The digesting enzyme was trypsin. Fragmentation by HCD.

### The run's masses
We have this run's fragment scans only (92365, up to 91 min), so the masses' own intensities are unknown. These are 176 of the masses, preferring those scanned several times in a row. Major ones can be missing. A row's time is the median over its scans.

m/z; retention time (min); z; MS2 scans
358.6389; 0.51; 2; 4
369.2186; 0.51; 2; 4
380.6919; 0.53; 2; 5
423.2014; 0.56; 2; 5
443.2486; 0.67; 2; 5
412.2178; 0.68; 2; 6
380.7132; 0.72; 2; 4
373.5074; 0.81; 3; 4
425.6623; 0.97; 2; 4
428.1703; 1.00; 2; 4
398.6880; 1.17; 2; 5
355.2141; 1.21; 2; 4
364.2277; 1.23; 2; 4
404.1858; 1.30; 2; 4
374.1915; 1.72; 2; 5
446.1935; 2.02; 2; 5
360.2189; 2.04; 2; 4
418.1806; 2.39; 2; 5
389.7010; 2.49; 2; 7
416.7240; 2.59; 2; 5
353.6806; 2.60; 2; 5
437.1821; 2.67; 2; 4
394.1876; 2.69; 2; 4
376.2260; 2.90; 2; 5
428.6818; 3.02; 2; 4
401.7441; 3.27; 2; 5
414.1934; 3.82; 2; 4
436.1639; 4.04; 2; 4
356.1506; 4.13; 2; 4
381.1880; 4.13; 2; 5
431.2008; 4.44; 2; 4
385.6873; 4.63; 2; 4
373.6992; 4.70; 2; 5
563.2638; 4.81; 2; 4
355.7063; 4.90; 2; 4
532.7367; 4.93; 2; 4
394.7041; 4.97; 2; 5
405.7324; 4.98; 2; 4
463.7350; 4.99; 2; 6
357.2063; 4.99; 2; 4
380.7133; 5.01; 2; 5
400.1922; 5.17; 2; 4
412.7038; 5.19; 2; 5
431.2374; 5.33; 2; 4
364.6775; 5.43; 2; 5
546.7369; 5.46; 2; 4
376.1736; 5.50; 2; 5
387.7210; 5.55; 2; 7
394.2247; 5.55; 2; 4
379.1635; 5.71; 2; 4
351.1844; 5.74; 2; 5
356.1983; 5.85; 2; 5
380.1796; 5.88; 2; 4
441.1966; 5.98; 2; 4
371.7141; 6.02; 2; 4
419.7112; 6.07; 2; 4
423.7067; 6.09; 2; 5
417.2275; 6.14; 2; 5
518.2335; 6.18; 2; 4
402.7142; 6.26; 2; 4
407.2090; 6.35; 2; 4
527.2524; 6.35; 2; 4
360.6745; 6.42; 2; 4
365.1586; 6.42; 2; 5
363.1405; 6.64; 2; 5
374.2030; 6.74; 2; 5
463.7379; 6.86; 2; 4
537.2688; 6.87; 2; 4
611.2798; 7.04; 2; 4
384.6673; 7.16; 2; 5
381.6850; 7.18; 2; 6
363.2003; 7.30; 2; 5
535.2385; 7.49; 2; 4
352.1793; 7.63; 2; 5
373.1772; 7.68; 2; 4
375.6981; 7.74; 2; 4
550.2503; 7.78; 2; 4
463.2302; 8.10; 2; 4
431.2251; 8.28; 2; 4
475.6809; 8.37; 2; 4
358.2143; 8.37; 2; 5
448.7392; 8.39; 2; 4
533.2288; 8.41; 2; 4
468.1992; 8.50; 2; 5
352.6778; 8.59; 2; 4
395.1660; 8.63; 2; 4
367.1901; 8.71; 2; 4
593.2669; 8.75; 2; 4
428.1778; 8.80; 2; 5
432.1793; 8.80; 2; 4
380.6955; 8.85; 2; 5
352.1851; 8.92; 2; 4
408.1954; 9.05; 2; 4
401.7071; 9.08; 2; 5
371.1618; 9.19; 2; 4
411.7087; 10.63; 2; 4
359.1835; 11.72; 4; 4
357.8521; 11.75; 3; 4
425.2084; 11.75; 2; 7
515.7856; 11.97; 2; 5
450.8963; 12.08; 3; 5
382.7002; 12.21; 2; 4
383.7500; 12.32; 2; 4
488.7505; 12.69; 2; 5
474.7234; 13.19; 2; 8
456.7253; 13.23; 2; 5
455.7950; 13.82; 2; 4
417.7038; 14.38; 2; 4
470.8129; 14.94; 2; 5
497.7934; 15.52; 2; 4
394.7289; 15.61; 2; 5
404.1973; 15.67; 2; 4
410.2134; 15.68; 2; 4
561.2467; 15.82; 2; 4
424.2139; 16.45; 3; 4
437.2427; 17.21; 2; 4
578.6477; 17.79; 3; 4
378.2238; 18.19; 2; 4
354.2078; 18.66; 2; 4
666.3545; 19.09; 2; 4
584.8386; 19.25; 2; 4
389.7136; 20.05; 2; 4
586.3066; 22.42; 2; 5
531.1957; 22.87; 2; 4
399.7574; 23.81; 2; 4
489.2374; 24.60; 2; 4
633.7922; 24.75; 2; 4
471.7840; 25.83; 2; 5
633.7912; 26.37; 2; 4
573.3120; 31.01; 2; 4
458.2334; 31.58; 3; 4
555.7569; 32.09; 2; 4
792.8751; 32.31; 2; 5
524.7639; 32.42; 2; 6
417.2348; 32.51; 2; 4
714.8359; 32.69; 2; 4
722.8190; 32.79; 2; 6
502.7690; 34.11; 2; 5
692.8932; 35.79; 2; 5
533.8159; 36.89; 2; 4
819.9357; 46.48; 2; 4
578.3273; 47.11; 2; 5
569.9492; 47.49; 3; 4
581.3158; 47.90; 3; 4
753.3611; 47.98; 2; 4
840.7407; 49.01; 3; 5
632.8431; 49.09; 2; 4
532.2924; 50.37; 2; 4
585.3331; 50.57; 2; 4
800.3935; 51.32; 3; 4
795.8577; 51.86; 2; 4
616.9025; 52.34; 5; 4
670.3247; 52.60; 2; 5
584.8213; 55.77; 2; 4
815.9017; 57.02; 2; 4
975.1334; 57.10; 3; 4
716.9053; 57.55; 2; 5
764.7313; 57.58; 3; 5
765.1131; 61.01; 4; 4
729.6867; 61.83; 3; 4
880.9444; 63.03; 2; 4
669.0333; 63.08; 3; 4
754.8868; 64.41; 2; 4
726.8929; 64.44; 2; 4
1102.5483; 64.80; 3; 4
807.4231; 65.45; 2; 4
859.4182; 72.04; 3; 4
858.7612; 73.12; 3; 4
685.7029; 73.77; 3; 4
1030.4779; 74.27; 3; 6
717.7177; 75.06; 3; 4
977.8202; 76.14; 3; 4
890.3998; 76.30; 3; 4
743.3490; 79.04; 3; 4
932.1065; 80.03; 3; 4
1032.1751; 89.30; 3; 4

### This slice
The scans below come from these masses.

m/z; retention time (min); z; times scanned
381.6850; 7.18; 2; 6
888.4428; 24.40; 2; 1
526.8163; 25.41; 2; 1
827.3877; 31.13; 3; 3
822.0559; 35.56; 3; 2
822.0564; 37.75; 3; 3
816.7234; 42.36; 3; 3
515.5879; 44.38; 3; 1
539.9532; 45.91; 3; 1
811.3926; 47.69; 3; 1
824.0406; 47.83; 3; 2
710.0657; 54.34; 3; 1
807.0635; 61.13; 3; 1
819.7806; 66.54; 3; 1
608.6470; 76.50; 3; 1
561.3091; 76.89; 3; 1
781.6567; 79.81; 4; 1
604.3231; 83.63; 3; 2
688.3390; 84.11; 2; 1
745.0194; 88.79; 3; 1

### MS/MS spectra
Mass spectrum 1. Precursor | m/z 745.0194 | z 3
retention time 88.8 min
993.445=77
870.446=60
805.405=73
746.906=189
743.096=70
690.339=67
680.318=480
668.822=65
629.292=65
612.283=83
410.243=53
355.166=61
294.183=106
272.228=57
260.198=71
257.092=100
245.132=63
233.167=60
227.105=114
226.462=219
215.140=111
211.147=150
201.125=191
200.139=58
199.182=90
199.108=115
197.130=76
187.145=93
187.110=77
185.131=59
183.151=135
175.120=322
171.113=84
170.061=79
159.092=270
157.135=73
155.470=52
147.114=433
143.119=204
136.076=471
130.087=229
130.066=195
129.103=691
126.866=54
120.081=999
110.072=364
Top candidate: unassigned

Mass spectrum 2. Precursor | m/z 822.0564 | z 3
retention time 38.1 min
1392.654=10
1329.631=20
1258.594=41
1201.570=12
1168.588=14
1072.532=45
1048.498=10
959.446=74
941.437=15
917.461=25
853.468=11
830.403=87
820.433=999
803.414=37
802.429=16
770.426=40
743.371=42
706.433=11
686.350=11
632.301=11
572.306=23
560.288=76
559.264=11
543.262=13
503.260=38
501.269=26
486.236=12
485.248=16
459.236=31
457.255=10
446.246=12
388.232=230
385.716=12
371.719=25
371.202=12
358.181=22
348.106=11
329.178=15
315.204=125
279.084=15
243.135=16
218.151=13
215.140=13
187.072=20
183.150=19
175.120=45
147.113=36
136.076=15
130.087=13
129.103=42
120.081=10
Top candidate: KM[+15.9949]GINPIM[+15.9949]MSAGELESGNAGEPAK
Posterior probability: 0.98
Fragment assignments:
m/z 147.11: y_1
m/z 218.15: y_2
m/z 315.20: y_3
m/z 501.27: y_5
m/z 572.31: y_6
m/z 686.35: y_7
m/z 743.37: y_8
m/z 830.40: y_9
m/z 959.45: y_10
m/z 1072.53: y_11
m/z 1201.57: y_12
m/z 1258.59: y_13
m/z 1329.63: y_14
m/z 446.25: b_4
m/z 560.29: b_5
m/z 329.18: b_6^2+
m/z 770.43: b_7
m/z 385.72: b_7^2+
m/z 917.46: b_8
m/z 459.24: b_8^2+
m/z 1048.50: b_9
m/z 632.30: b_12^2+
m/z 129.10: y_1-18
m/z 130.09: y_1-17
m/z 941.44: y_10-18
m/z 543.26: b_5-17
m/z 853.47: b_8-64
m/z 559.26: b_10-18^2+
m/z 358.18: int. PIM[+15.9949]

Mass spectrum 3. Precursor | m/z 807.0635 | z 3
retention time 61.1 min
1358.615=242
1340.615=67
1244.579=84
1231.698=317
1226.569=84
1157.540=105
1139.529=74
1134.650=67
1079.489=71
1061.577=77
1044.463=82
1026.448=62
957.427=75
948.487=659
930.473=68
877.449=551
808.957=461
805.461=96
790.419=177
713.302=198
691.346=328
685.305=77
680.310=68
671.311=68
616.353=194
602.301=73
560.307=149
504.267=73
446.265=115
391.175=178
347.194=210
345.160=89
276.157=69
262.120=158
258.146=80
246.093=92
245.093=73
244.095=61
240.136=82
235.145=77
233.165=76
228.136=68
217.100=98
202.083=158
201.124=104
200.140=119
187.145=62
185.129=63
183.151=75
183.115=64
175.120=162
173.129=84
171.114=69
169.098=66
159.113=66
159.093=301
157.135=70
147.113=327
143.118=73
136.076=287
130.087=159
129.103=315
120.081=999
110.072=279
Top candidate: FNEGQHPFSLSNIASVMNVAEK
Posterior probability: 0.99
Fragment assignments:
m/z 147.11: y_1
m/z 276.16: y_2
m/z 347.19: y_3
m/z 446.27: y_4
m/z 560.31: y_5
m/z 691.35: y_6
m/z 790.42: y_7
m/z 877.45: y_8
m/z 948.49: y_9
m/z 1061.58: y_10
m/z 262.12: b_2
m/z 713.30: b_6
m/z 957.43: b_8
m/z 1044.46: b_9
m/z 1157.54: b_10
m/z 1244.58: b_11
m/z 1358.62: b_12
m/z 129.10: y_1-18
m/z 130.09: y_1-17
m/z 258.15: y_2-18
m/z 930.47: y_9-18
m/z 245.09: b_2-17
m/z 1026.45: b_9-18
m/z 1139.53: b_10-18
m/z 1226.57: b_11-18
m/z 1340.62: b_12-18
m/z 685.31: a_6
m/z 143.12: int. VA-28
m/z 157.14: int. IA-28
m/z 171.11: int. VA
m/z 173.13: int. SL-28
m/z 183.12: int. SL-18
m/z 185.13: int. IA
m/z 200.14: int. NI-28
m/z 201.12: int. SL
m/z 202.08: int. SN
m/z 228.14: int. NI
m/z 244.10: int. NE
m/z 246.09: int. MN
m/z 345.16: int. VMN
m/z 110.07: imm. H
m/z 120.08: imm. F

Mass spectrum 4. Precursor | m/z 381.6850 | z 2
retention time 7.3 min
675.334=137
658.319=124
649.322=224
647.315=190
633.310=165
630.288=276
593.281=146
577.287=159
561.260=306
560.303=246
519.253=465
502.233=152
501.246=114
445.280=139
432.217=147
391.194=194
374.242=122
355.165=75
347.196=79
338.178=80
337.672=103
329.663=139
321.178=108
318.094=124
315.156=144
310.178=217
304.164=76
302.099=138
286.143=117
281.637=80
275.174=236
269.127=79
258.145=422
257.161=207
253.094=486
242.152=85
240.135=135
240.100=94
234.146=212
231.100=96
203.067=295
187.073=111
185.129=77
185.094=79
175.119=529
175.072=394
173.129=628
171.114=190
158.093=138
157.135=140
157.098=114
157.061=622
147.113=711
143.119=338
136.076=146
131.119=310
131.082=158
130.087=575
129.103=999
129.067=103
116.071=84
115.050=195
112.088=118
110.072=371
Top candidate: SDDAVQK
Posterior probability: 0.99
Fragment assignments:
m/z 147.11: y_1
m/z 275.17: y_2
m/z 374.24: y_3
m/z 445.28: y_4
m/z 560.30: y_5
m/z 675.33: y_6
m/z 203.07: b_2
m/z 318.09: b_3
m/z 129.10: y_1-18
m/z 130.09: y_1-17
m/z 257.16: y_2-18
m/z 258.15: y_2-17
m/z 175.07: a_2
m/z 286.14: int. DAV
m/z 302.10: int. DDA

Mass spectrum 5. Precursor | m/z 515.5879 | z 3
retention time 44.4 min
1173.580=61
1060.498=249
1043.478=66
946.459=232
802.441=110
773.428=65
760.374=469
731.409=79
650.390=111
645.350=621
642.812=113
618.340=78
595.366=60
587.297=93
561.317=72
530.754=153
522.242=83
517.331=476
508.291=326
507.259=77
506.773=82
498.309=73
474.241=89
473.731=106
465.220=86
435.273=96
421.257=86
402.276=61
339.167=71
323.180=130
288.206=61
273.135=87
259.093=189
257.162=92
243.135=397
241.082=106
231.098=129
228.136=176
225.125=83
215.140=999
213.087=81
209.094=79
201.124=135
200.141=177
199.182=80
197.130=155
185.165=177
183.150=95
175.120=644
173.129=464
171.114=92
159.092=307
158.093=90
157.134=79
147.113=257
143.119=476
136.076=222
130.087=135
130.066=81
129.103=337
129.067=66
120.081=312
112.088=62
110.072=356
Top candidate: LEELNWDHSFVR
Posterior probability: 0.99
Fragment assignments:
m/z 175.12: y_1
m/z 421.26: y_3
m/z 508.29: y_4
m/z 645.35: y_5
m/z 323.18: y_5^2+
m/z 760.37: y_6
m/z 946.46: y_7
m/z 473.73: y_7^2+
m/z 1060.50: y_8
m/z 530.75: y_8^2+
m/z 1173.58: y_9
m/z 587.30: y_9^2+
m/z 243.14: b_2
m/z 158.09: y_1-17
m/z 257.16: y_2-17
m/z 465.22: y_7-17^2+
m/z 1043.48: y_8-17
m/z 522.24: y_8-17^2+
m/z 642.81: y_10-18^2+
m/z 225.13: b_2-18
m/z 215.14: a_2
m/z 200.14: int. LN-28
m/z 228.14: int. LN
m/z 231.10: int. EE-28
m/z 241.08: int. EE-18
m/z 259.09: int. EE
m/z 110.07: imm. H
m/z 112.09: imm. R-17
m/z 120.08: imm. F
m/z 159.09: imm. W

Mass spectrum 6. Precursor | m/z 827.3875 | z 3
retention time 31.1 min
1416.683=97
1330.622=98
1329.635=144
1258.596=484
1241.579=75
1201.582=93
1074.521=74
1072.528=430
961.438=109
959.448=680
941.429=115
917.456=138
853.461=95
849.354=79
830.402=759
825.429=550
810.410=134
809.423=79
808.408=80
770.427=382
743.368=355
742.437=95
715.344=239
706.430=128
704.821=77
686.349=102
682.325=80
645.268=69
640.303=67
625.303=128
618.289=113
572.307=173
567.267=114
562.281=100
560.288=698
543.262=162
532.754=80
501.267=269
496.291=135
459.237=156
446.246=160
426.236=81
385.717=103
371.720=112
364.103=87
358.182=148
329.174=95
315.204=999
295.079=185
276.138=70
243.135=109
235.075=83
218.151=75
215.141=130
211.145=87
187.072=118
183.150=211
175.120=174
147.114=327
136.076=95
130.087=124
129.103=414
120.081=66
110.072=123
Against scan 2, the neutral mass is about 15.99 Da heavier. The peaks in common include scan 2's y_7, y_8, y_9, y_10, y_11, y_12, y_13 and y_14. Shifted by that mass, divided by the ion's charge: scan 2's b_12^2+ to 640.30.
Top candidate: KM[+15.9949]GINPIMM[+31.9898]SAGELESGNAGEPAK
Posterior probability: 0.60
Other possibilities: KM[+15.9949]GINPIM[+31.9898]MSAGELESGNAGEPAK, probability 0.30
Same sequence; the site is what is uncertain.
Fragment assignments (best match):
m/z 147.11: y_1
m/z 218.15: y_2
m/z 315.20: y_3
m/z 501.27: y_5
m/z 572.31: y_6
m/z 686.35: y_7
m/z 743.37: y_8
m/z 830.40: y_9
m/z 959.45: y_10
m/z 1072.53: y_11
m/z 1201.58: y_12
m/z 1258.60: y_13
m/z 1329.64: y_14
m/z 276.14: b_2
m/z 446.25: b_4
m/z 560.29: b_5
m/z 329.17: b_6^2+
m/z 770.43: b_7
m/z 385.72: b_7^2+
m/z 532.75: b_9^2+
m/z 640.30: b_12^2+
m/z 704.82: b_13^2+
m/z 129.10: y_1-18
m/z 130.09: y_1-17
m/z 426.24: y_4-18
m/z 941.43: y_10-18
m/z 1241.58: y_13-17
m/z 496.29: b_5-64
m/z 543.26: b_5-17
m/z 706.43: b_7-64
m/z 567.27: b_10-18^2+
m/z 183.15: int. PI-28
m/z 187.07: int. GE
m/z 211.15: int. PI
m/z 215.14: int. EL-28
m/z 243.14: int. EL
m/z 295.08: int. MM[+31.9898]

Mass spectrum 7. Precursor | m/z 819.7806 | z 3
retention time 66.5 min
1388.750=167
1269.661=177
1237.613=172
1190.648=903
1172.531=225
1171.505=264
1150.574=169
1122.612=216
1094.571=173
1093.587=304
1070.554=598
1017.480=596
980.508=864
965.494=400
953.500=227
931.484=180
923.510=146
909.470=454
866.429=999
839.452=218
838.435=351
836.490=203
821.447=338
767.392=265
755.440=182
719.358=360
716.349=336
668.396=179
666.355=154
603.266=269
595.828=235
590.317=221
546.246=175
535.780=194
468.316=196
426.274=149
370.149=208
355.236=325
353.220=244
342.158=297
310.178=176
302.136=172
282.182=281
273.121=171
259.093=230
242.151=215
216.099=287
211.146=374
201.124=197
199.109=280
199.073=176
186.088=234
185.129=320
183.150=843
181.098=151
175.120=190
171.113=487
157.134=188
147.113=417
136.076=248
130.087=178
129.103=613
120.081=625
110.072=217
Top candidate: LALGLAESVSQPTPIAAATNELYK
Posterior probability: 0.99
Fragment assignments:
m/z 147.11: y_1
m/z 310.18: y_2
m/z 666.36: y_5
m/z 767.39: y_6
m/z 838.44: y_7
m/z 909.47: y_8
m/z 980.51: y_9
m/z 1093.59: y_10
m/z 1190.65: y_11
m/z 595.83: y_11^2+
m/z 1388.75: y_13
m/z 185.13: b_2
m/z 355.24: b_4
m/z 468.32: b_5
m/z 668.40: b_7
m/z 755.44: b_8
m/z 129.10: y_1-18
m/z 130.09: y_1-17
m/z 836.49: b_9-18
m/z 157.13: a_2
m/z 242.15: int. ALG
m/z 282.18: int. PIA
m/z 353.22: int. PIAA
m/z 136.08: imm. Y
Likely interfering peptide: LGPGM[+15.9949]MISVDLSSGQVFENTEVK, charge 3, m/z 818.74; its peaks: b_2 171.11, y_5 590.32, b_6 603.27, b_7 716.35, y_6 719.36, y_7 866.43, y_8 965.49, b_10 1017.48, y_10 1150.57, y_11 1237.61

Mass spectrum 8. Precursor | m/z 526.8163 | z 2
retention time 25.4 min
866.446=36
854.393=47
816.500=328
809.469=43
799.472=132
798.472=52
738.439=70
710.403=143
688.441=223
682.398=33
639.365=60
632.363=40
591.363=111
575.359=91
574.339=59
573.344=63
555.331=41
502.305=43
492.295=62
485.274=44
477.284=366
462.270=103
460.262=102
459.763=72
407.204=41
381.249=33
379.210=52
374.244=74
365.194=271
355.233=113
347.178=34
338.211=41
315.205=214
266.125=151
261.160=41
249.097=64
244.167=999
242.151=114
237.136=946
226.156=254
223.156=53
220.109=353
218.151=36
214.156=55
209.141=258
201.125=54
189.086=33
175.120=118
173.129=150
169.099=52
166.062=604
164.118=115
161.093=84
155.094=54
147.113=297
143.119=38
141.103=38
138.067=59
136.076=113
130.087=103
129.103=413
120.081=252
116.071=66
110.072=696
Top candidate: VHQLLFAPK
Posterior probability: 0.99
Fragment assignments:
m/z 147.11: y_1
m/z 244.17: y_2
m/z 315.21: y_3
m/z 462.27: y_4
m/z 575.36: y_5
m/z 688.44: y_6
m/z 816.50: y_7
m/z 477.28: y_8^2+
m/z 237.14: b_2
m/z 365.19: b_3
m/z 591.36: b_5
m/z 738.44: b_6
m/z 809.47: b_7
m/z 129.10: y_1-18
m/z 130.09: y_1-17
m/z 226.16: y_2-18
m/z 799.47: y_7-17
m/z 574.34: b_5-17
m/z 209.14: a_2
m/z 141.10: int. AP-28
m/z 169.10: int. AP
m/z 214.16: int. QL-28
m/z 242.15: int. QL
m/z 261.16: int. LF
m/z 266.13: int. HQ
m/z 355.23: int. QLL
m/z 374.24: int. LLF
m/z 379.21: int. HQL
m/z 492.30: int. HQLL
m/z 502.31: int. QLLF
m/z 110.07: imm. H
m/z 120.08: imm. F

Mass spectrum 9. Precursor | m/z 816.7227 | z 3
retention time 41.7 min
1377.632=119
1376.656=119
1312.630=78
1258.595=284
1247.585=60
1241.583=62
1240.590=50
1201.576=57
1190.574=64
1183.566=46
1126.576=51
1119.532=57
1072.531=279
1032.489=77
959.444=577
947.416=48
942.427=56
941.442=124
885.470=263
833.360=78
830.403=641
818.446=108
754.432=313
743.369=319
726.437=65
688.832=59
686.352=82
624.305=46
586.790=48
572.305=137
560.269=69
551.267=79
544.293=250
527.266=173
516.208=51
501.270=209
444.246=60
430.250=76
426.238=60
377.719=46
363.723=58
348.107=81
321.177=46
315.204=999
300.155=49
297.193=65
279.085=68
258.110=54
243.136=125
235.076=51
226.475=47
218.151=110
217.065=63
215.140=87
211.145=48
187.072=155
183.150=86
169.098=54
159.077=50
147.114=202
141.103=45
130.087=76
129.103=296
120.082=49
Relative to scan 2, the neutral mass is about 16.00 Da lighter. The peaks in common include scan 2's y_6, y_7, y_8, y_9, y_10, y_11, y_12 and y_13. Moved by the same mass, divided by the ion's charge: that scan's b_4 to 430.25, b_5 to 544.29, b_6^2+ to 321.18, b_7 to 754.43, b_7^2+ to 377.72.
Top candidate: KMGINPIMM[+15.9949]SAGELESGNAGEPAK
Posterior probability: 0.98
Fragment assignments:
m/z 147.11: y_1
m/z 218.15: y_2
m/z 315.20: y_3
m/z 444.25: y_4
m/z 501.27: y_5
m/z 572.31: y_6
m/z 686.35: y_7
m/z 743.37: y_8
m/z 830.40: y_9
m/z 959.44: y_10
m/z 1072.53: y_11
m/z 1201.58: y_12
m/z 1258.60: y_13
m/z 430.25: b_4
m/z 544.29: b_5
m/z 321.18: b_6^2+
m/z 754.43: b_7
m/z 377.72: b_7^2+
m/z 885.47: b_8
m/z 1119.53: b_10
m/z 560.27: b_10^2+
m/z 1190.57: b_11
m/z 1247.59: b_12
m/z 624.31: b_12^2+
m/z 1376.66: b_13
m/z 688.83: b_13^2+
m/z 129.10: y_1-18
m/z 130.09: y_1-17
m/z 297.19: y_3-18
m/z 426.24: y_4-18
m/z 941.44: y_10-18
m/z 942.43: y_10-17
m/z 1183.57: y_12-18
m/z 1240.59: y_13-18
m/z 1241.58: y_13-17
m/z 527.27: b_5-17
m/z 551.27: b_10-18^2+
m/z 1126.58: b_11-64
m/z 586.79: b_11-18^2+
m/z 726.44: a_7
m/z 141.10: int. PA-28
m/z 159.08: int. SA
m/z 169.10: int. PA
m/z 183.15: int. PI-28
m/z 187.07: int. GE
m/z 211.15: int. PI
m/z 215.14: int. EL-28
m/z 217.07: int. M[+15.9949]S-18
m/z 235.08: int. M[+15.9949]S
m/z 243.14: int. EL
m/z 258.11: int. AGE
m/z 279.09: int. MM[+15.9949]
m/z 300.16: int. GEL

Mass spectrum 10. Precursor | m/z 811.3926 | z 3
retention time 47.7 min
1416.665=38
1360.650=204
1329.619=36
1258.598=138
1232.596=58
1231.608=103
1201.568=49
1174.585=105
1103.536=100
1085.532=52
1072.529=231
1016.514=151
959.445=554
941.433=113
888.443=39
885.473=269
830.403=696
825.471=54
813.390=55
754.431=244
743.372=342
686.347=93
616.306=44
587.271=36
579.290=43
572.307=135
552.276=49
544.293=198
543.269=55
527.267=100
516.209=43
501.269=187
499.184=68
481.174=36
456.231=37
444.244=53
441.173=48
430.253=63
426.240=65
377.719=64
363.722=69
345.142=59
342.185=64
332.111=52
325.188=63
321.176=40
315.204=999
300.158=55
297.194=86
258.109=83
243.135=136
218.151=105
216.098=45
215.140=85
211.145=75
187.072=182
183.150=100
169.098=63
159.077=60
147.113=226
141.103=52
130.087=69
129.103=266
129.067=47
Compared with scan 9, the neutral mass is about 15.99 Da lighter. Recurring here: scan 9's y_6, y_7, y_8, y_9, y_10, y_11, y_12 and y_13. Moved by the same mass, divided by the ion's charge: scan 9's b_10 to 1103.54, b_10^2+ to 552.28, b_11 to 1174.59, b_12 to 1231.61, b_12^2+ to 616.31.
Top candidate: KMGINPIMMSAGELESGNAGEPAK
Posterior probability: 0.99
Fragment assignments:
m/z 147.11: y_1
m/z 218.15: y_2
m/z 315.20: y_3
m/z 444.24: y_4
m/z 501.27: y_5
m/z 572.31: y_6
m/z 686.35: y_7
m/z 743.37: y_8
m/z 830.40: y_9
m/z 959.45: y_10
m/z 1072.53: y_11
m/z 1201.57: y_12
m/z 1258.60: y_13
m/z 1416.67: y_15
m/z 430.25: b_4
m/z 544.29: b_5
m/z 321.18: b_6^2+
m/z 754.43: b_7
m/z 377.72: b_7^2+
m/z 885.47: b_8
m/z 1016.51: b_9
m/z 1103.54: b_10
m/z 552.28: b_10^2+
m/z 1174.59: b_11
m/z 1231.61: b_12
m/z 616.31: b_12^2+
m/z 1360.65: b_13
m/z 129.10: y_1-18
m/z 130.09: y_1-17
m/z 297.19: y_3-18
m/z 426.24: y_4-18
m/z 941.43: y_10-18
m/z 527.27: b_5-17
m/z 1085.53: b_10-18
m/z 543.27: b_10-18^2+
m/z 129.07: int. AG
m/z 141.10: int. PA-28
m/z 159.08: int. SA
m/z 169.10: int. PA
m/z 183.15: int. PI-28
m/z 187.07: int. GE
m/z 211.15: int. PI
m/z 215.14: int. EL-28
m/z 216.10: int. SAG
m/z 243.14: int. EL
m/z 258.11: int. AGE
m/z 300.16: int. GEL
m/z 325.19: int. INP
m/z 342.19: int. PIM
m/z 345.14: int. SAGE
m/z 456.23: int. NPIM

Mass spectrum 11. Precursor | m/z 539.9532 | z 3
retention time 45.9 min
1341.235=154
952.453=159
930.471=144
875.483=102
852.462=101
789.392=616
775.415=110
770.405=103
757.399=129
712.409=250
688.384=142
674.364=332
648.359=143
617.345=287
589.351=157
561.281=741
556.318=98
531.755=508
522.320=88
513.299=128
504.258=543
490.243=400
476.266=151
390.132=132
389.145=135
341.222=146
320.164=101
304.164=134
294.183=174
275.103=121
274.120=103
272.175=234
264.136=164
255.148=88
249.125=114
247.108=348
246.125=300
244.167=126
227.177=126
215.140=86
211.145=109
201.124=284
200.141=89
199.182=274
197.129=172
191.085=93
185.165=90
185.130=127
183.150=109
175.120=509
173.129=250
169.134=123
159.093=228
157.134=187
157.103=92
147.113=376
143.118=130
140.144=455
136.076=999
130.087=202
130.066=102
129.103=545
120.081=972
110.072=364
Top candidate: RSPYIASMGVYVFK
Posterior probability: 0.99
Fragment assignments:
m/z 147.11: y_1
m/z 294.18: y_2
m/z 197.13: y_3^2+
m/z 556.32: y_4
m/z 712.41: y_6
m/z 930.47: y_8
m/z 504.26: b_4
m/z 617.35: b_5
m/z 688.38: b_6
m/z 775.42: b_7
m/z 129.10: y_1-18
m/z 130.09: y_1-17
m/z 757.40: b_7-18
m/z 476.27: a_4
m/z 589.35: a_5
m/z 320.16: int. GVY
m/z 120.08: imm. F
m/z 136.08: imm. Y

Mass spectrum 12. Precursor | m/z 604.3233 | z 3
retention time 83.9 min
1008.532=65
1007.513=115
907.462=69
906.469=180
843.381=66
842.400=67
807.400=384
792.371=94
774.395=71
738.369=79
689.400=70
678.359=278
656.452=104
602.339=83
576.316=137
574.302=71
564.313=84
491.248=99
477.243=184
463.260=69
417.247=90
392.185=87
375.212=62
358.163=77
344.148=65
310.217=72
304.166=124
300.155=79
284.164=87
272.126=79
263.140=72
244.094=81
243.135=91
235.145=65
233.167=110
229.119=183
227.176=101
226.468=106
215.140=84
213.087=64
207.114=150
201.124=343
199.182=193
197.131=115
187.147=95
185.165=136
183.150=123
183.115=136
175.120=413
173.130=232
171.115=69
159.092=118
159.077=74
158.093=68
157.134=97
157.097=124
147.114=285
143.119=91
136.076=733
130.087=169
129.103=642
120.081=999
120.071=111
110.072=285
Top candidate: LDYVLSLTVENFLER
Posterior probability: 0.99
Fragment assignments:
m/z 175.12: y_1
m/z 304.17: y_2
m/z 417.25: y_3
m/z 564.31: y_4
m/z 678.36: y_5
m/z 807.40: y_6
m/z 906.47: y_7
m/z 1007.51: y_8
m/z 229.12: b_2
m/z 392.19: b_3
m/z 491.25: b_4
m/z 158.09: y_1-17
m/z 201.12: a_2
m/z 463.26: a_4
m/z 187.15: int. LT-28
m/z 197.13: int. LT-18
m/z 215.14: int. LT
m/z 235.15: int. YV-28
m/z 243.14: int. LE
m/z 244.09: int. EN
m/z 263.14: int. YV
m/z 120.08: imm. F
m/z 136.08: imm. Y

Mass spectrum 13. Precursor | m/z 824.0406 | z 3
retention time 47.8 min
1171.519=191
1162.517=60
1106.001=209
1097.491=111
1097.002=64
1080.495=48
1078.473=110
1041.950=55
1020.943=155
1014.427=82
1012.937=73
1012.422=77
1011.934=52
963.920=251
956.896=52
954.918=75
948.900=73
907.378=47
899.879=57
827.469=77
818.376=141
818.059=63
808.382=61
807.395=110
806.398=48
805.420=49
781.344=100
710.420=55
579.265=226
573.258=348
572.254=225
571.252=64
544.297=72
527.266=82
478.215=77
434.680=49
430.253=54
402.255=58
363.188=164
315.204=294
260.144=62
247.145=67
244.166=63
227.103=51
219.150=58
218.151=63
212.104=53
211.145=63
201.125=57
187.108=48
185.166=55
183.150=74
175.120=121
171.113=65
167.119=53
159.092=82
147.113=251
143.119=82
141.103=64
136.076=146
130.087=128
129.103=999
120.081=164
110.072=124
Top candidate: KMGINPIMMSAGELESGNAGEPAK plus a calcium ion in place of two protons (+37.947 Da), site not determined
Posterior probability: 0.40
Other possibilities: another sequence or form, probability 0.60
Fragment assignments:
m/z 147.11: y_1
m/z 218.15: y_2
m/z 315.20: y_3
m/z 963.92: y_19^2+
m/z 1020.94: y_20^2+
m/z 1106.00: y_22^2+
m/z 1171.52: y_23^2+
m/z 781.34: y_23^3+
m/z 260.14: b_2
m/z 430.25: b_4
m/z 544.30: b_5
m/z 1078.47: b_21^2+
m/z 1162.52: b_23^2+
m/z 129.10: y_1-18
m/z 130.09: y_1-17
m/z 201.13: y_2-17
m/z 363.19: y_8-18^2+
m/z 954.92: y_19-18^2+
m/z 1011.93: y_20-18^2+
m/z 1012.42: y_20-17^2+
m/z 1097.00: y_22-18^2+
m/z 1097.49: y_22-17^2+
m/z 527.27: b_5-17
m/z 402.26: a_4
m/z 818.38: p-17^3+

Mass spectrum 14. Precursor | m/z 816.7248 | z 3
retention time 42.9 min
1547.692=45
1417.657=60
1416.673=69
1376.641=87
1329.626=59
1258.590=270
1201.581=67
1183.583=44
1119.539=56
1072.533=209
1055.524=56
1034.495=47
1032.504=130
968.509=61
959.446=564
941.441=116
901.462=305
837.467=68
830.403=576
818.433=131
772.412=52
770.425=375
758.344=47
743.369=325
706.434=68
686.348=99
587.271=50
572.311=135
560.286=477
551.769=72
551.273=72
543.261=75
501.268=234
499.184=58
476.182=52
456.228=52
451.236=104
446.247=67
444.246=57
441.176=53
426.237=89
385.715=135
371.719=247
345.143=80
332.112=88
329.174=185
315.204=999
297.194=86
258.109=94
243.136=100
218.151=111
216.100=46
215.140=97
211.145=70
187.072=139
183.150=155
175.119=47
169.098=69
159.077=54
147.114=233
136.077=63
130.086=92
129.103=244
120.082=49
The same precursor as scan 9. A modification may sit on another residue here, which would move the fragments between the two sites. Recurring here: that scan's y_6, y_7, y_8, y_9, y_10, y_11, y_12 and y_13.
Top candidate: KM[+15.9949]GINPIMMSAGELESGNAGEPAK
Posterior probability: 0.99
Fragment assignments:
m/z 147.11: y_1
m/z 218.15: y_2
m/z 315.20: y_3
m/z 444.25: y_4
m/z 501.27: y_5
m/z 572.31: y_6
m/z 686.35: y_7
m/z 743.37: y_8
m/z 830.40: y_9
m/z 959.45: y_10
m/z 1072.53: y_11
m/z 1201.58: y_12
m/z 1258.59: y_13
m/z 1329.63: y_14
m/z 1416.67: y_15
m/z 1547.69: y_16
m/z 446.25: b_4
m/z 560.29: b_5
m/z 329.17: b_6^2+
m/z 770.43: b_7
m/z 385.72: b_7^2+
m/z 901.46: b_8
m/z 451.24: b_8^2+
m/z 1032.50: b_9
m/z 1119.54: b_10
m/z 1376.64: b_13
m/z 129.10: y_1-18
m/z 130.09: y_1-17
m/z 297.19: y_3-18
m/z 426.24: y_4-18
m/z 941.44: y_10-18
m/z 543.26: b_5-17
m/z 837.47: b_8-64
m/z 968.51: b_9-64
m/z 551.27: b_10-18^2+
m/z 587.27: b_11-17^2+
m/z 159.08: int. SA
m/z 169.10: int. PA
m/z 183.15: int. PI-28
m/z 187.07: int. GE
m/z 211.15: int. PI
m/z 215.14: int. EL-28
m/z 216.10: int. SAG
m/z 243.14: int. EL
m/z 258.11: int. AGE
m/z 345.14: int. SAGE
m/z 456.23: int. NPIM
m/z 551.77: b_10-18^2+ M+1

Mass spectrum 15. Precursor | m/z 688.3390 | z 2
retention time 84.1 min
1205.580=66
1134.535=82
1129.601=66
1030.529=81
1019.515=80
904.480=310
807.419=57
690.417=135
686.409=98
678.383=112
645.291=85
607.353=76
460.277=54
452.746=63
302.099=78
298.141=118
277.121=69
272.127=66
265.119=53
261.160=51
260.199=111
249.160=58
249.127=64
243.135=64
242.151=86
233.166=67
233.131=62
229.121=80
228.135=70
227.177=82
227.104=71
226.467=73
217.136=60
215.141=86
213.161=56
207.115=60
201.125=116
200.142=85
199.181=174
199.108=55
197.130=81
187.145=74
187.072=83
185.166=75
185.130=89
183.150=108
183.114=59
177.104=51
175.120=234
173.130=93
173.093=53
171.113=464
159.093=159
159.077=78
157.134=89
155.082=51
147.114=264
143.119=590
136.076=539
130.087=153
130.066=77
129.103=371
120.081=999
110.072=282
Top candidate: GLADDPEAFAELK
Posterior probability: 0.99
Fragment assignments:
m/z 147.11: y_1
m/z 260.20: y_2
m/z 460.28: y_4
m/z 607.35: y_5
m/z 678.38: y_6
m/z 807.42: y_7
m/z 904.48: y_8
m/z 452.75: y_8^2+
m/z 1019.52: y_9
m/z 1134.54: y_10
m/z 1205.58: y_11
m/z 171.11: b_2
m/z 242.15: b_3
m/z 129.10: y_1-18
m/z 130.09: y_1-17
m/z 143.12: a_2
m/z 157.13: int. LA-28
m/z 159.08: int. AD-28
m/z 185.13: int. LA
m/z 187.07: int. AD
m/z 199.11: int. PE-28
m/z 215.14: int. EL-28
m/z 227.10: int. PE
m/z 243.14: int. EL
m/z 298.14: int. PEA
m/z 302.10: int. ADD
m/z 645.29: int. PEAFAE
m/z 120.08: imm. F

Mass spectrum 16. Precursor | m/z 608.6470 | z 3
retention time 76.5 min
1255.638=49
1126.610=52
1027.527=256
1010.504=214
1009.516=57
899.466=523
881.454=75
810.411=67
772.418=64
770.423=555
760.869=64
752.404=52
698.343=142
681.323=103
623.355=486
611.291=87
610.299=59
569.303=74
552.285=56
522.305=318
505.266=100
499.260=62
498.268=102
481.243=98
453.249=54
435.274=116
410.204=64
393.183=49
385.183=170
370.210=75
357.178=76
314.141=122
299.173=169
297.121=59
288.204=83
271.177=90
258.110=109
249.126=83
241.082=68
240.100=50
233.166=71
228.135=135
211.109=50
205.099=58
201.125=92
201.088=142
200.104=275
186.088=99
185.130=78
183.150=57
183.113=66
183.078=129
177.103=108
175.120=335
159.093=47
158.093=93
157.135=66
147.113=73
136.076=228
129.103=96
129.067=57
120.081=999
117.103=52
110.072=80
Top candidate: AQNALAEVQEFTSFLR
Posterior probability: 0.99
Fragment assignments:
m/z 175.12: y_1
m/z 288.20: y_2
m/z 435.27: y_3
m/z 522.31: y_4
m/z 623.36: y_5
m/z 770.42: y_6
m/z 899.47: y_7
m/z 1027.53: y_8
m/z 1255.64: y_10
m/z 200.10: b_2
m/z 385.18: b_4
m/z 498.27: b_5
m/z 569.30: b_6
m/z 698.34: b_7
m/z 158.09: y_1-17
m/z 271.18: y_2-17
m/z 881.45: y_7-18
m/z 1009.52: y_8-18
m/z 1010.50: y_8-17
m/z 505.27: y_8-18^2+
m/z 183.08: b_2-17
m/z 297.12: b_3-17
m/z 481.24: b_5-17
m/z 552.29: b_6-17
m/z 681.32: b_7-17
m/z 157.14: int. AL-28
m/z 185.13: int. AL
m/z 186.09: int. NA
m/z 201.09: int. AE
m/z 228.14: int. VQ
m/z 240.10: int. QE-18
m/z 249.13: int. FT
m/z 258.11: int. QE
m/z 299.17: int. NAL
m/z 357.18: int. EVQ
m/z 370.21: int. NALA
m/z 120.08: imm. F

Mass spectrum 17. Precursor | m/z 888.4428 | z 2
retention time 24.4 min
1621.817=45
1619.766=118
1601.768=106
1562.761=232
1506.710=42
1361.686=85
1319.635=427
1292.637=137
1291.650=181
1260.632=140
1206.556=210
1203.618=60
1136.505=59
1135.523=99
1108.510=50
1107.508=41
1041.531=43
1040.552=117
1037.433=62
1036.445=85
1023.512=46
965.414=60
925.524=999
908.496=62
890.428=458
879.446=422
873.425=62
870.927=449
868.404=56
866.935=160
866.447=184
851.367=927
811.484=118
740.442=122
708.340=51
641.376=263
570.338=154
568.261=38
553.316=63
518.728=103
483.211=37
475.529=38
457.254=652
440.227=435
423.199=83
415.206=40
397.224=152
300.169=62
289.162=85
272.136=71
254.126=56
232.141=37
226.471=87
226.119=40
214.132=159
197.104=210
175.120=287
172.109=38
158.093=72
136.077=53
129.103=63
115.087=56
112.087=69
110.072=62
Top candidate: GRGGSTGYDNAVALPAGGR
Posterior probability: 0.99
Fragment assignments:
m/z 175.12: y_1
m/z 232.14: y_2
m/z 289.16: y_3
m/z 457.25: y_5
m/z 570.34: y_6
m/z 641.38: y_7
m/z 740.44: y_8
m/z 811.48: y_9
m/z 925.52: y_10
m/z 1040.55: y_11
m/z 1203.62: y_12
m/z 1260.63: y_13
m/z 1361.69: y_14
m/z 1562.76: y_17
m/z 214.13: b_2
m/z 415.21: b_5
m/z 851.37: b_9
m/z 965.41: b_10
m/z 483.21: b_10^2+
m/z 1036.45: b_11
m/z 518.73: b_11^2+
m/z 1135.52: b_12
m/z 568.26: b_12^2+
m/z 1206.56: b_13
m/z 1319.64: b_14
m/z 1601.77: b_18
m/z 158.09: y_1-17
m/z 272.14: y_3-17
m/z 440.23: y_5-17
m/z 553.32: y_6-17
m/z 908.50: y_10-17
m/z 197.10: b_2-17
m/z 254.13: b_3-17
m/z 1291.65: a_14
m/z 879.45: p-18^2+
m/z 226.12: int. PAG
m/z 112.09: imm. R-17
m/z 136.08: imm. Y

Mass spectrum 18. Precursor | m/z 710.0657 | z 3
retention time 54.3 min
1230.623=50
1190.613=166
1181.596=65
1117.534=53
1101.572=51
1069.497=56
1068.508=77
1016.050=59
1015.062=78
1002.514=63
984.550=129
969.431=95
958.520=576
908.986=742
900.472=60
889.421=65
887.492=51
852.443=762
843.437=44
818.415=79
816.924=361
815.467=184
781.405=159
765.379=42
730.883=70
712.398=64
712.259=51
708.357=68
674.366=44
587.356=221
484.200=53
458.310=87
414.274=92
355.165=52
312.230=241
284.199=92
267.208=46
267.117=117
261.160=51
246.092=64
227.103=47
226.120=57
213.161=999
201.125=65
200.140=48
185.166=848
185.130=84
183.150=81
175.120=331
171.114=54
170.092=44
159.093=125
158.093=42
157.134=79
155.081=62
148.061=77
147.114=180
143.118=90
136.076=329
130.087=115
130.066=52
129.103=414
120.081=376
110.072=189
Top candidate: VLVLAATNRPYDLDEAVIR
Posterior probability: 0.99
Fragment assignments:
m/z 175.12: y_1
m/z 458.31: y_4
m/z 587.36: y_5
m/z 815.47: y_7
m/z 1190.61: y_10
m/z 730.88: y_12^2+
m/z 781.41: y_13^2+
m/z 816.92: y_14^2+
m/z 852.44: y_15^2+
m/z 908.99: y_16^2+
m/z 958.52: y_17^2+
m/z 1015.06: y_18^2+
m/z 213.16: b_2
m/z 312.23: b_3
m/z 158.09: y_1-17
m/z 843.44: y_15-18^2+
m/z 900.47: y_16-17^2+
m/z 185.17: a_2
m/z 143.12: int. AV-28
m/z 157.13: int. LA-28
m/z 171.11: int. AV
m/z 185.13: int. LA
m/z 284.20: int. VLA
m/z 136.08: imm. Y

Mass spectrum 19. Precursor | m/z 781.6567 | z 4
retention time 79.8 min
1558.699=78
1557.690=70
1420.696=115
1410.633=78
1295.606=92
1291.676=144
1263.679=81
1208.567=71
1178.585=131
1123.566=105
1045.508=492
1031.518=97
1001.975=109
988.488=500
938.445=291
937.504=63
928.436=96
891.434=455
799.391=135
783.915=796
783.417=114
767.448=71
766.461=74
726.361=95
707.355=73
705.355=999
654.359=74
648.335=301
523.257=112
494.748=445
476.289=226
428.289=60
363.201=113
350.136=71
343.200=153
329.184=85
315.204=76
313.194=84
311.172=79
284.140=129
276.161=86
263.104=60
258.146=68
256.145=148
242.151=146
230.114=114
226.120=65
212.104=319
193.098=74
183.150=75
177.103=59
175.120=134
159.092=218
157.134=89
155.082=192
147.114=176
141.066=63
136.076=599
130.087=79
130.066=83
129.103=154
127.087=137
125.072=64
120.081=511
Top candidate: no reliable match
Several fragments fit a peptide of similar m/z: GTAILNTIFDSYGPWGGDISTR, charge 3, m/z 781.06; its peaks: y_1 175.12, b_3 230.11, b_4 343.20, y_3 363.20, y_6 648.34, y_7 705.36, y_8 891.43, y_9 988.49, y_10 1045.51, y_11 1208.57, y_12 1295.61, y_13 1410.63, y_14 1557.69

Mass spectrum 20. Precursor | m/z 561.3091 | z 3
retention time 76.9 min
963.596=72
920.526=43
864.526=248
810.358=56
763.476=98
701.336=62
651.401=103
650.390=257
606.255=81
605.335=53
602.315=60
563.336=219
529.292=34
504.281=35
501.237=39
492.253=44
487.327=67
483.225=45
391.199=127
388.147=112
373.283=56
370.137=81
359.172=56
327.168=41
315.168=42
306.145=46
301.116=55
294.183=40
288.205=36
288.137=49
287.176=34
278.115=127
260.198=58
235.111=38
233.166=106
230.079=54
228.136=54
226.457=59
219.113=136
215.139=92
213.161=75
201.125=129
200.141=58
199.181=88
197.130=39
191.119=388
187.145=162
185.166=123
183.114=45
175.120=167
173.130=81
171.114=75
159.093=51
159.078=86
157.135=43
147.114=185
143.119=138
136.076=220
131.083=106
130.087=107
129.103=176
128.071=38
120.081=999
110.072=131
Top candidate: AFSAGGDIVTIYNLLK
Posterior probability: 0.99
Fragment assignments:
m/z 147.11: y_1
m/z 260.20: y_2
m/z 373.28: y_3
m/z 187.15: y_3^2+
m/z 487.33: y_4
m/z 650.39: y_5
m/z 763.48: y_6
m/z 864.53: y_7
m/z 963.60: y_8
m/z 219.11: b_2
m/z 306.15: b_3
m/z 606.26: b_7
m/z 129.10: y_1-18
m/z 130.09: y_1-17
m/z 288.14: b_3-18
m/z 359.17: b_4-18
m/z 701.34: b_8-18
m/z 191.12: a_2
m/z 131.08: int. SA-28
m/z 159.08: int. SA
m/z 173.13: int. VT-28
m/z 183.11: int. VT-18
m/z 185.17: int. IV-28
m/z 197.13: int. TI-18
m/z 200.14: int. NL-28
m/z 201.13: int. VT
m/z 213.16: int. IV
m/z 215.14: int. TI
m/z 228.14: int. NL
m/z 230.08: int. GGD
m/z 235.11: int. FS
m/z 278.12: int. YN
m/z 301.12: int. AGGD
m/z 391.20: int. IYN
m/z 504.28: int. IYNL
m/z 120.08: imm. F
m/z 136.08: imm. Y

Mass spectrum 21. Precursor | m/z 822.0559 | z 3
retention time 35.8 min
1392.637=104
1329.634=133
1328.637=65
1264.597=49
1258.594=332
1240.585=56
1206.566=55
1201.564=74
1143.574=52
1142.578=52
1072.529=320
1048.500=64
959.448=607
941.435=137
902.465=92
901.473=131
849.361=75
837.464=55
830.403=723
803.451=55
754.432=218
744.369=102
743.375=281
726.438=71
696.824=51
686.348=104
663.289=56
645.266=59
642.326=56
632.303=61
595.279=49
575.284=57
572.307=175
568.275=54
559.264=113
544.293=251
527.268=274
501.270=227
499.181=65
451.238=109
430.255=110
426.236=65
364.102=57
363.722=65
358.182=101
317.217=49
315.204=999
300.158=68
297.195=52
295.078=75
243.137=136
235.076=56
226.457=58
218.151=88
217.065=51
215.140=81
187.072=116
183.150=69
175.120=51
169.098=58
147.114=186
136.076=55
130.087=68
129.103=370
The same precursor as scan 2, but 2 min earlier. A modification may sit on another residue here, which would move the fragments between the two sites. Recurring here: scan 2's y_7, y_8, y_9, y_10, y_11, y_12, y_13 and y_14.
Top candidate: KMGINPIM[+15.9949]M[+15.9949]SAGELESGNAGEPAK
Posterior probability: 0.99
Fragment assignments:
m/z 147.11: y_1
m/z 218.15: y_2
m/z 315.20: y_3
m/z 501.27: y_5
m/z 572.31: y_6
m/z 686.35: y_7
m/z 743.38: y_8
m/z 830.40: y_9
m/z 959.45: y_10
m/z 1072.53: y_11
m/z 1201.56: y_12
m/z 1258.59: y_13
m/z 1329.63: y_14
m/z 430.26: b_4
m/z 544.29: b_5
m/z 754.43: b_7
m/z 901.47: b_8
m/z 451.24: b_8^2+
m/z 1048.50: b_9
m/z 568.28: b_10^2+
m/z 1206.57: b_11
m/z 632.30: b_12^2+
m/z 1392.64: b_13
m/z 696.82: b_13^2+
m/z 129.10: y_1-18
m/z 130.09: y_1-17
m/z 297.20: y_3-18
m/z 426.24: y_4-18
m/z 941.44: y_10-18
m/z 1240.59: y_13-18
m/z 527.27: b_5-17
m/z 837.46: b_8-64
m/z 559.26: b_10-18^2+
m/z 1142.58: b_11-64
m/z 595.28: b_11-17^2+
m/z 1328.64: b_13-64
m/z 744.37: b_14-18^2+
m/z 726.44: a_7
m/z 169.10: int. PA
m/z 187.07: int. GE
m/z 215.14: int. EL-28
m/z 217.07: int. M[+15.9949]S-18
m/z 235.08: int. M[+15.9949]S
m/z 243.14: int. EL
m/z 295.08: int. M[+15.9949]M[+15.9949]
m/z 300.16: int. GEL
m/z 358.18: int. PIM[+15.9949]
m/z 663.29: int. PIM[+15.9949]M[+15.9949]SA
m/z 1143.57: b_11-64 M+1

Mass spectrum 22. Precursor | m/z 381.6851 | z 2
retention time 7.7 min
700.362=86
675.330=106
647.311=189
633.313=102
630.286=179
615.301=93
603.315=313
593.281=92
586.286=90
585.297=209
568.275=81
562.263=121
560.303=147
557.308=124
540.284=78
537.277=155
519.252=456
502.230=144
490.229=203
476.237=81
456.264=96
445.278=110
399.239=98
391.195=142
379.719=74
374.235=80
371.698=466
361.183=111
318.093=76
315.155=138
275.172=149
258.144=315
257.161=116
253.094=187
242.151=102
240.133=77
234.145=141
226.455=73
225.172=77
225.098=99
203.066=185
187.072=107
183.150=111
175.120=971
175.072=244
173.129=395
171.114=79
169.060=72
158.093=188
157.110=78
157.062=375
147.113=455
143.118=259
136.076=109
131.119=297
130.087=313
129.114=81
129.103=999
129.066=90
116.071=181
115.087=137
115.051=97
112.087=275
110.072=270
The same precursor as scan 4 and at about the same time. The peaks in common include scan 4's b_2, b_3, y_1, y_2, y_3, y_4, y_5 and y_6.
Top candidate: SDDAVQK
Posterior probability: 0.99
Fragment assignments:
m/z 147.11: y_1
m/z 275.17: y_2
m/z 374.24: y_3
m/z 445.28: y_4
m/z 560.30: y_5
m/z 675.33: y_6
m/z 203.07: b_2
m/z 318.09: b_3
m/z 129.10: y_1-18
m/z 130.09: y_1-17
m/z 257.16: y_2-18
m/z 258.14: y_2-17
m/z 175.07: a_2

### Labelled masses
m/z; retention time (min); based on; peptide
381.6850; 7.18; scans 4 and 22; SDDAVQK
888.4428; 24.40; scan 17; GRGGSTGYDNAVALPAGGR
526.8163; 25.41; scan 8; VHQLLFAPK
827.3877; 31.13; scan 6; KM[+15.9949]GINPIMM[+31.9898]SAGELESGNAGEPAK (site uncertain)
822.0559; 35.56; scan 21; KMGINPIM[+15.9949]M[+15.9949]SAGELESGNAGEPAK
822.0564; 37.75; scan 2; KM[+15.9949]GINPIM[+15.9949]MSAGELESGNAGEPAK
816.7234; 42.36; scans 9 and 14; KM[+15.9949]GINPIMMSAGELESGNAGEPAK
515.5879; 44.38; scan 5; LEELNWDHSFVR
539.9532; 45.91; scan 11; RSPYIASMGVYVFK
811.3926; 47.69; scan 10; KMGINPIMMSAGELESGNAGEPAK
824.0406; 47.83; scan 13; KMGINPIMMSAGELESGNAGEPAK and a calcium ion in place of two protons (+37.947 Da), position not fixed by the fragments (only a guess)
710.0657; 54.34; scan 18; VLVLAATNRPYDLDEAVIR
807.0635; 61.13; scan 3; FNEGQHPFSLSNIASVMNVAEK
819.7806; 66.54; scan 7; LALGLAESVSQPTPIAAATNELYK
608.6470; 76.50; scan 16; AQNALAEVQEFTSFLR
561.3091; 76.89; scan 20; AFSAGGDIVTIYNLLK
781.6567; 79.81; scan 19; no label
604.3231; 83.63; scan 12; LDYVLSLTVENFLER
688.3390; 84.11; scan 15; GLADDPEAFAELK
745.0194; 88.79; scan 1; no label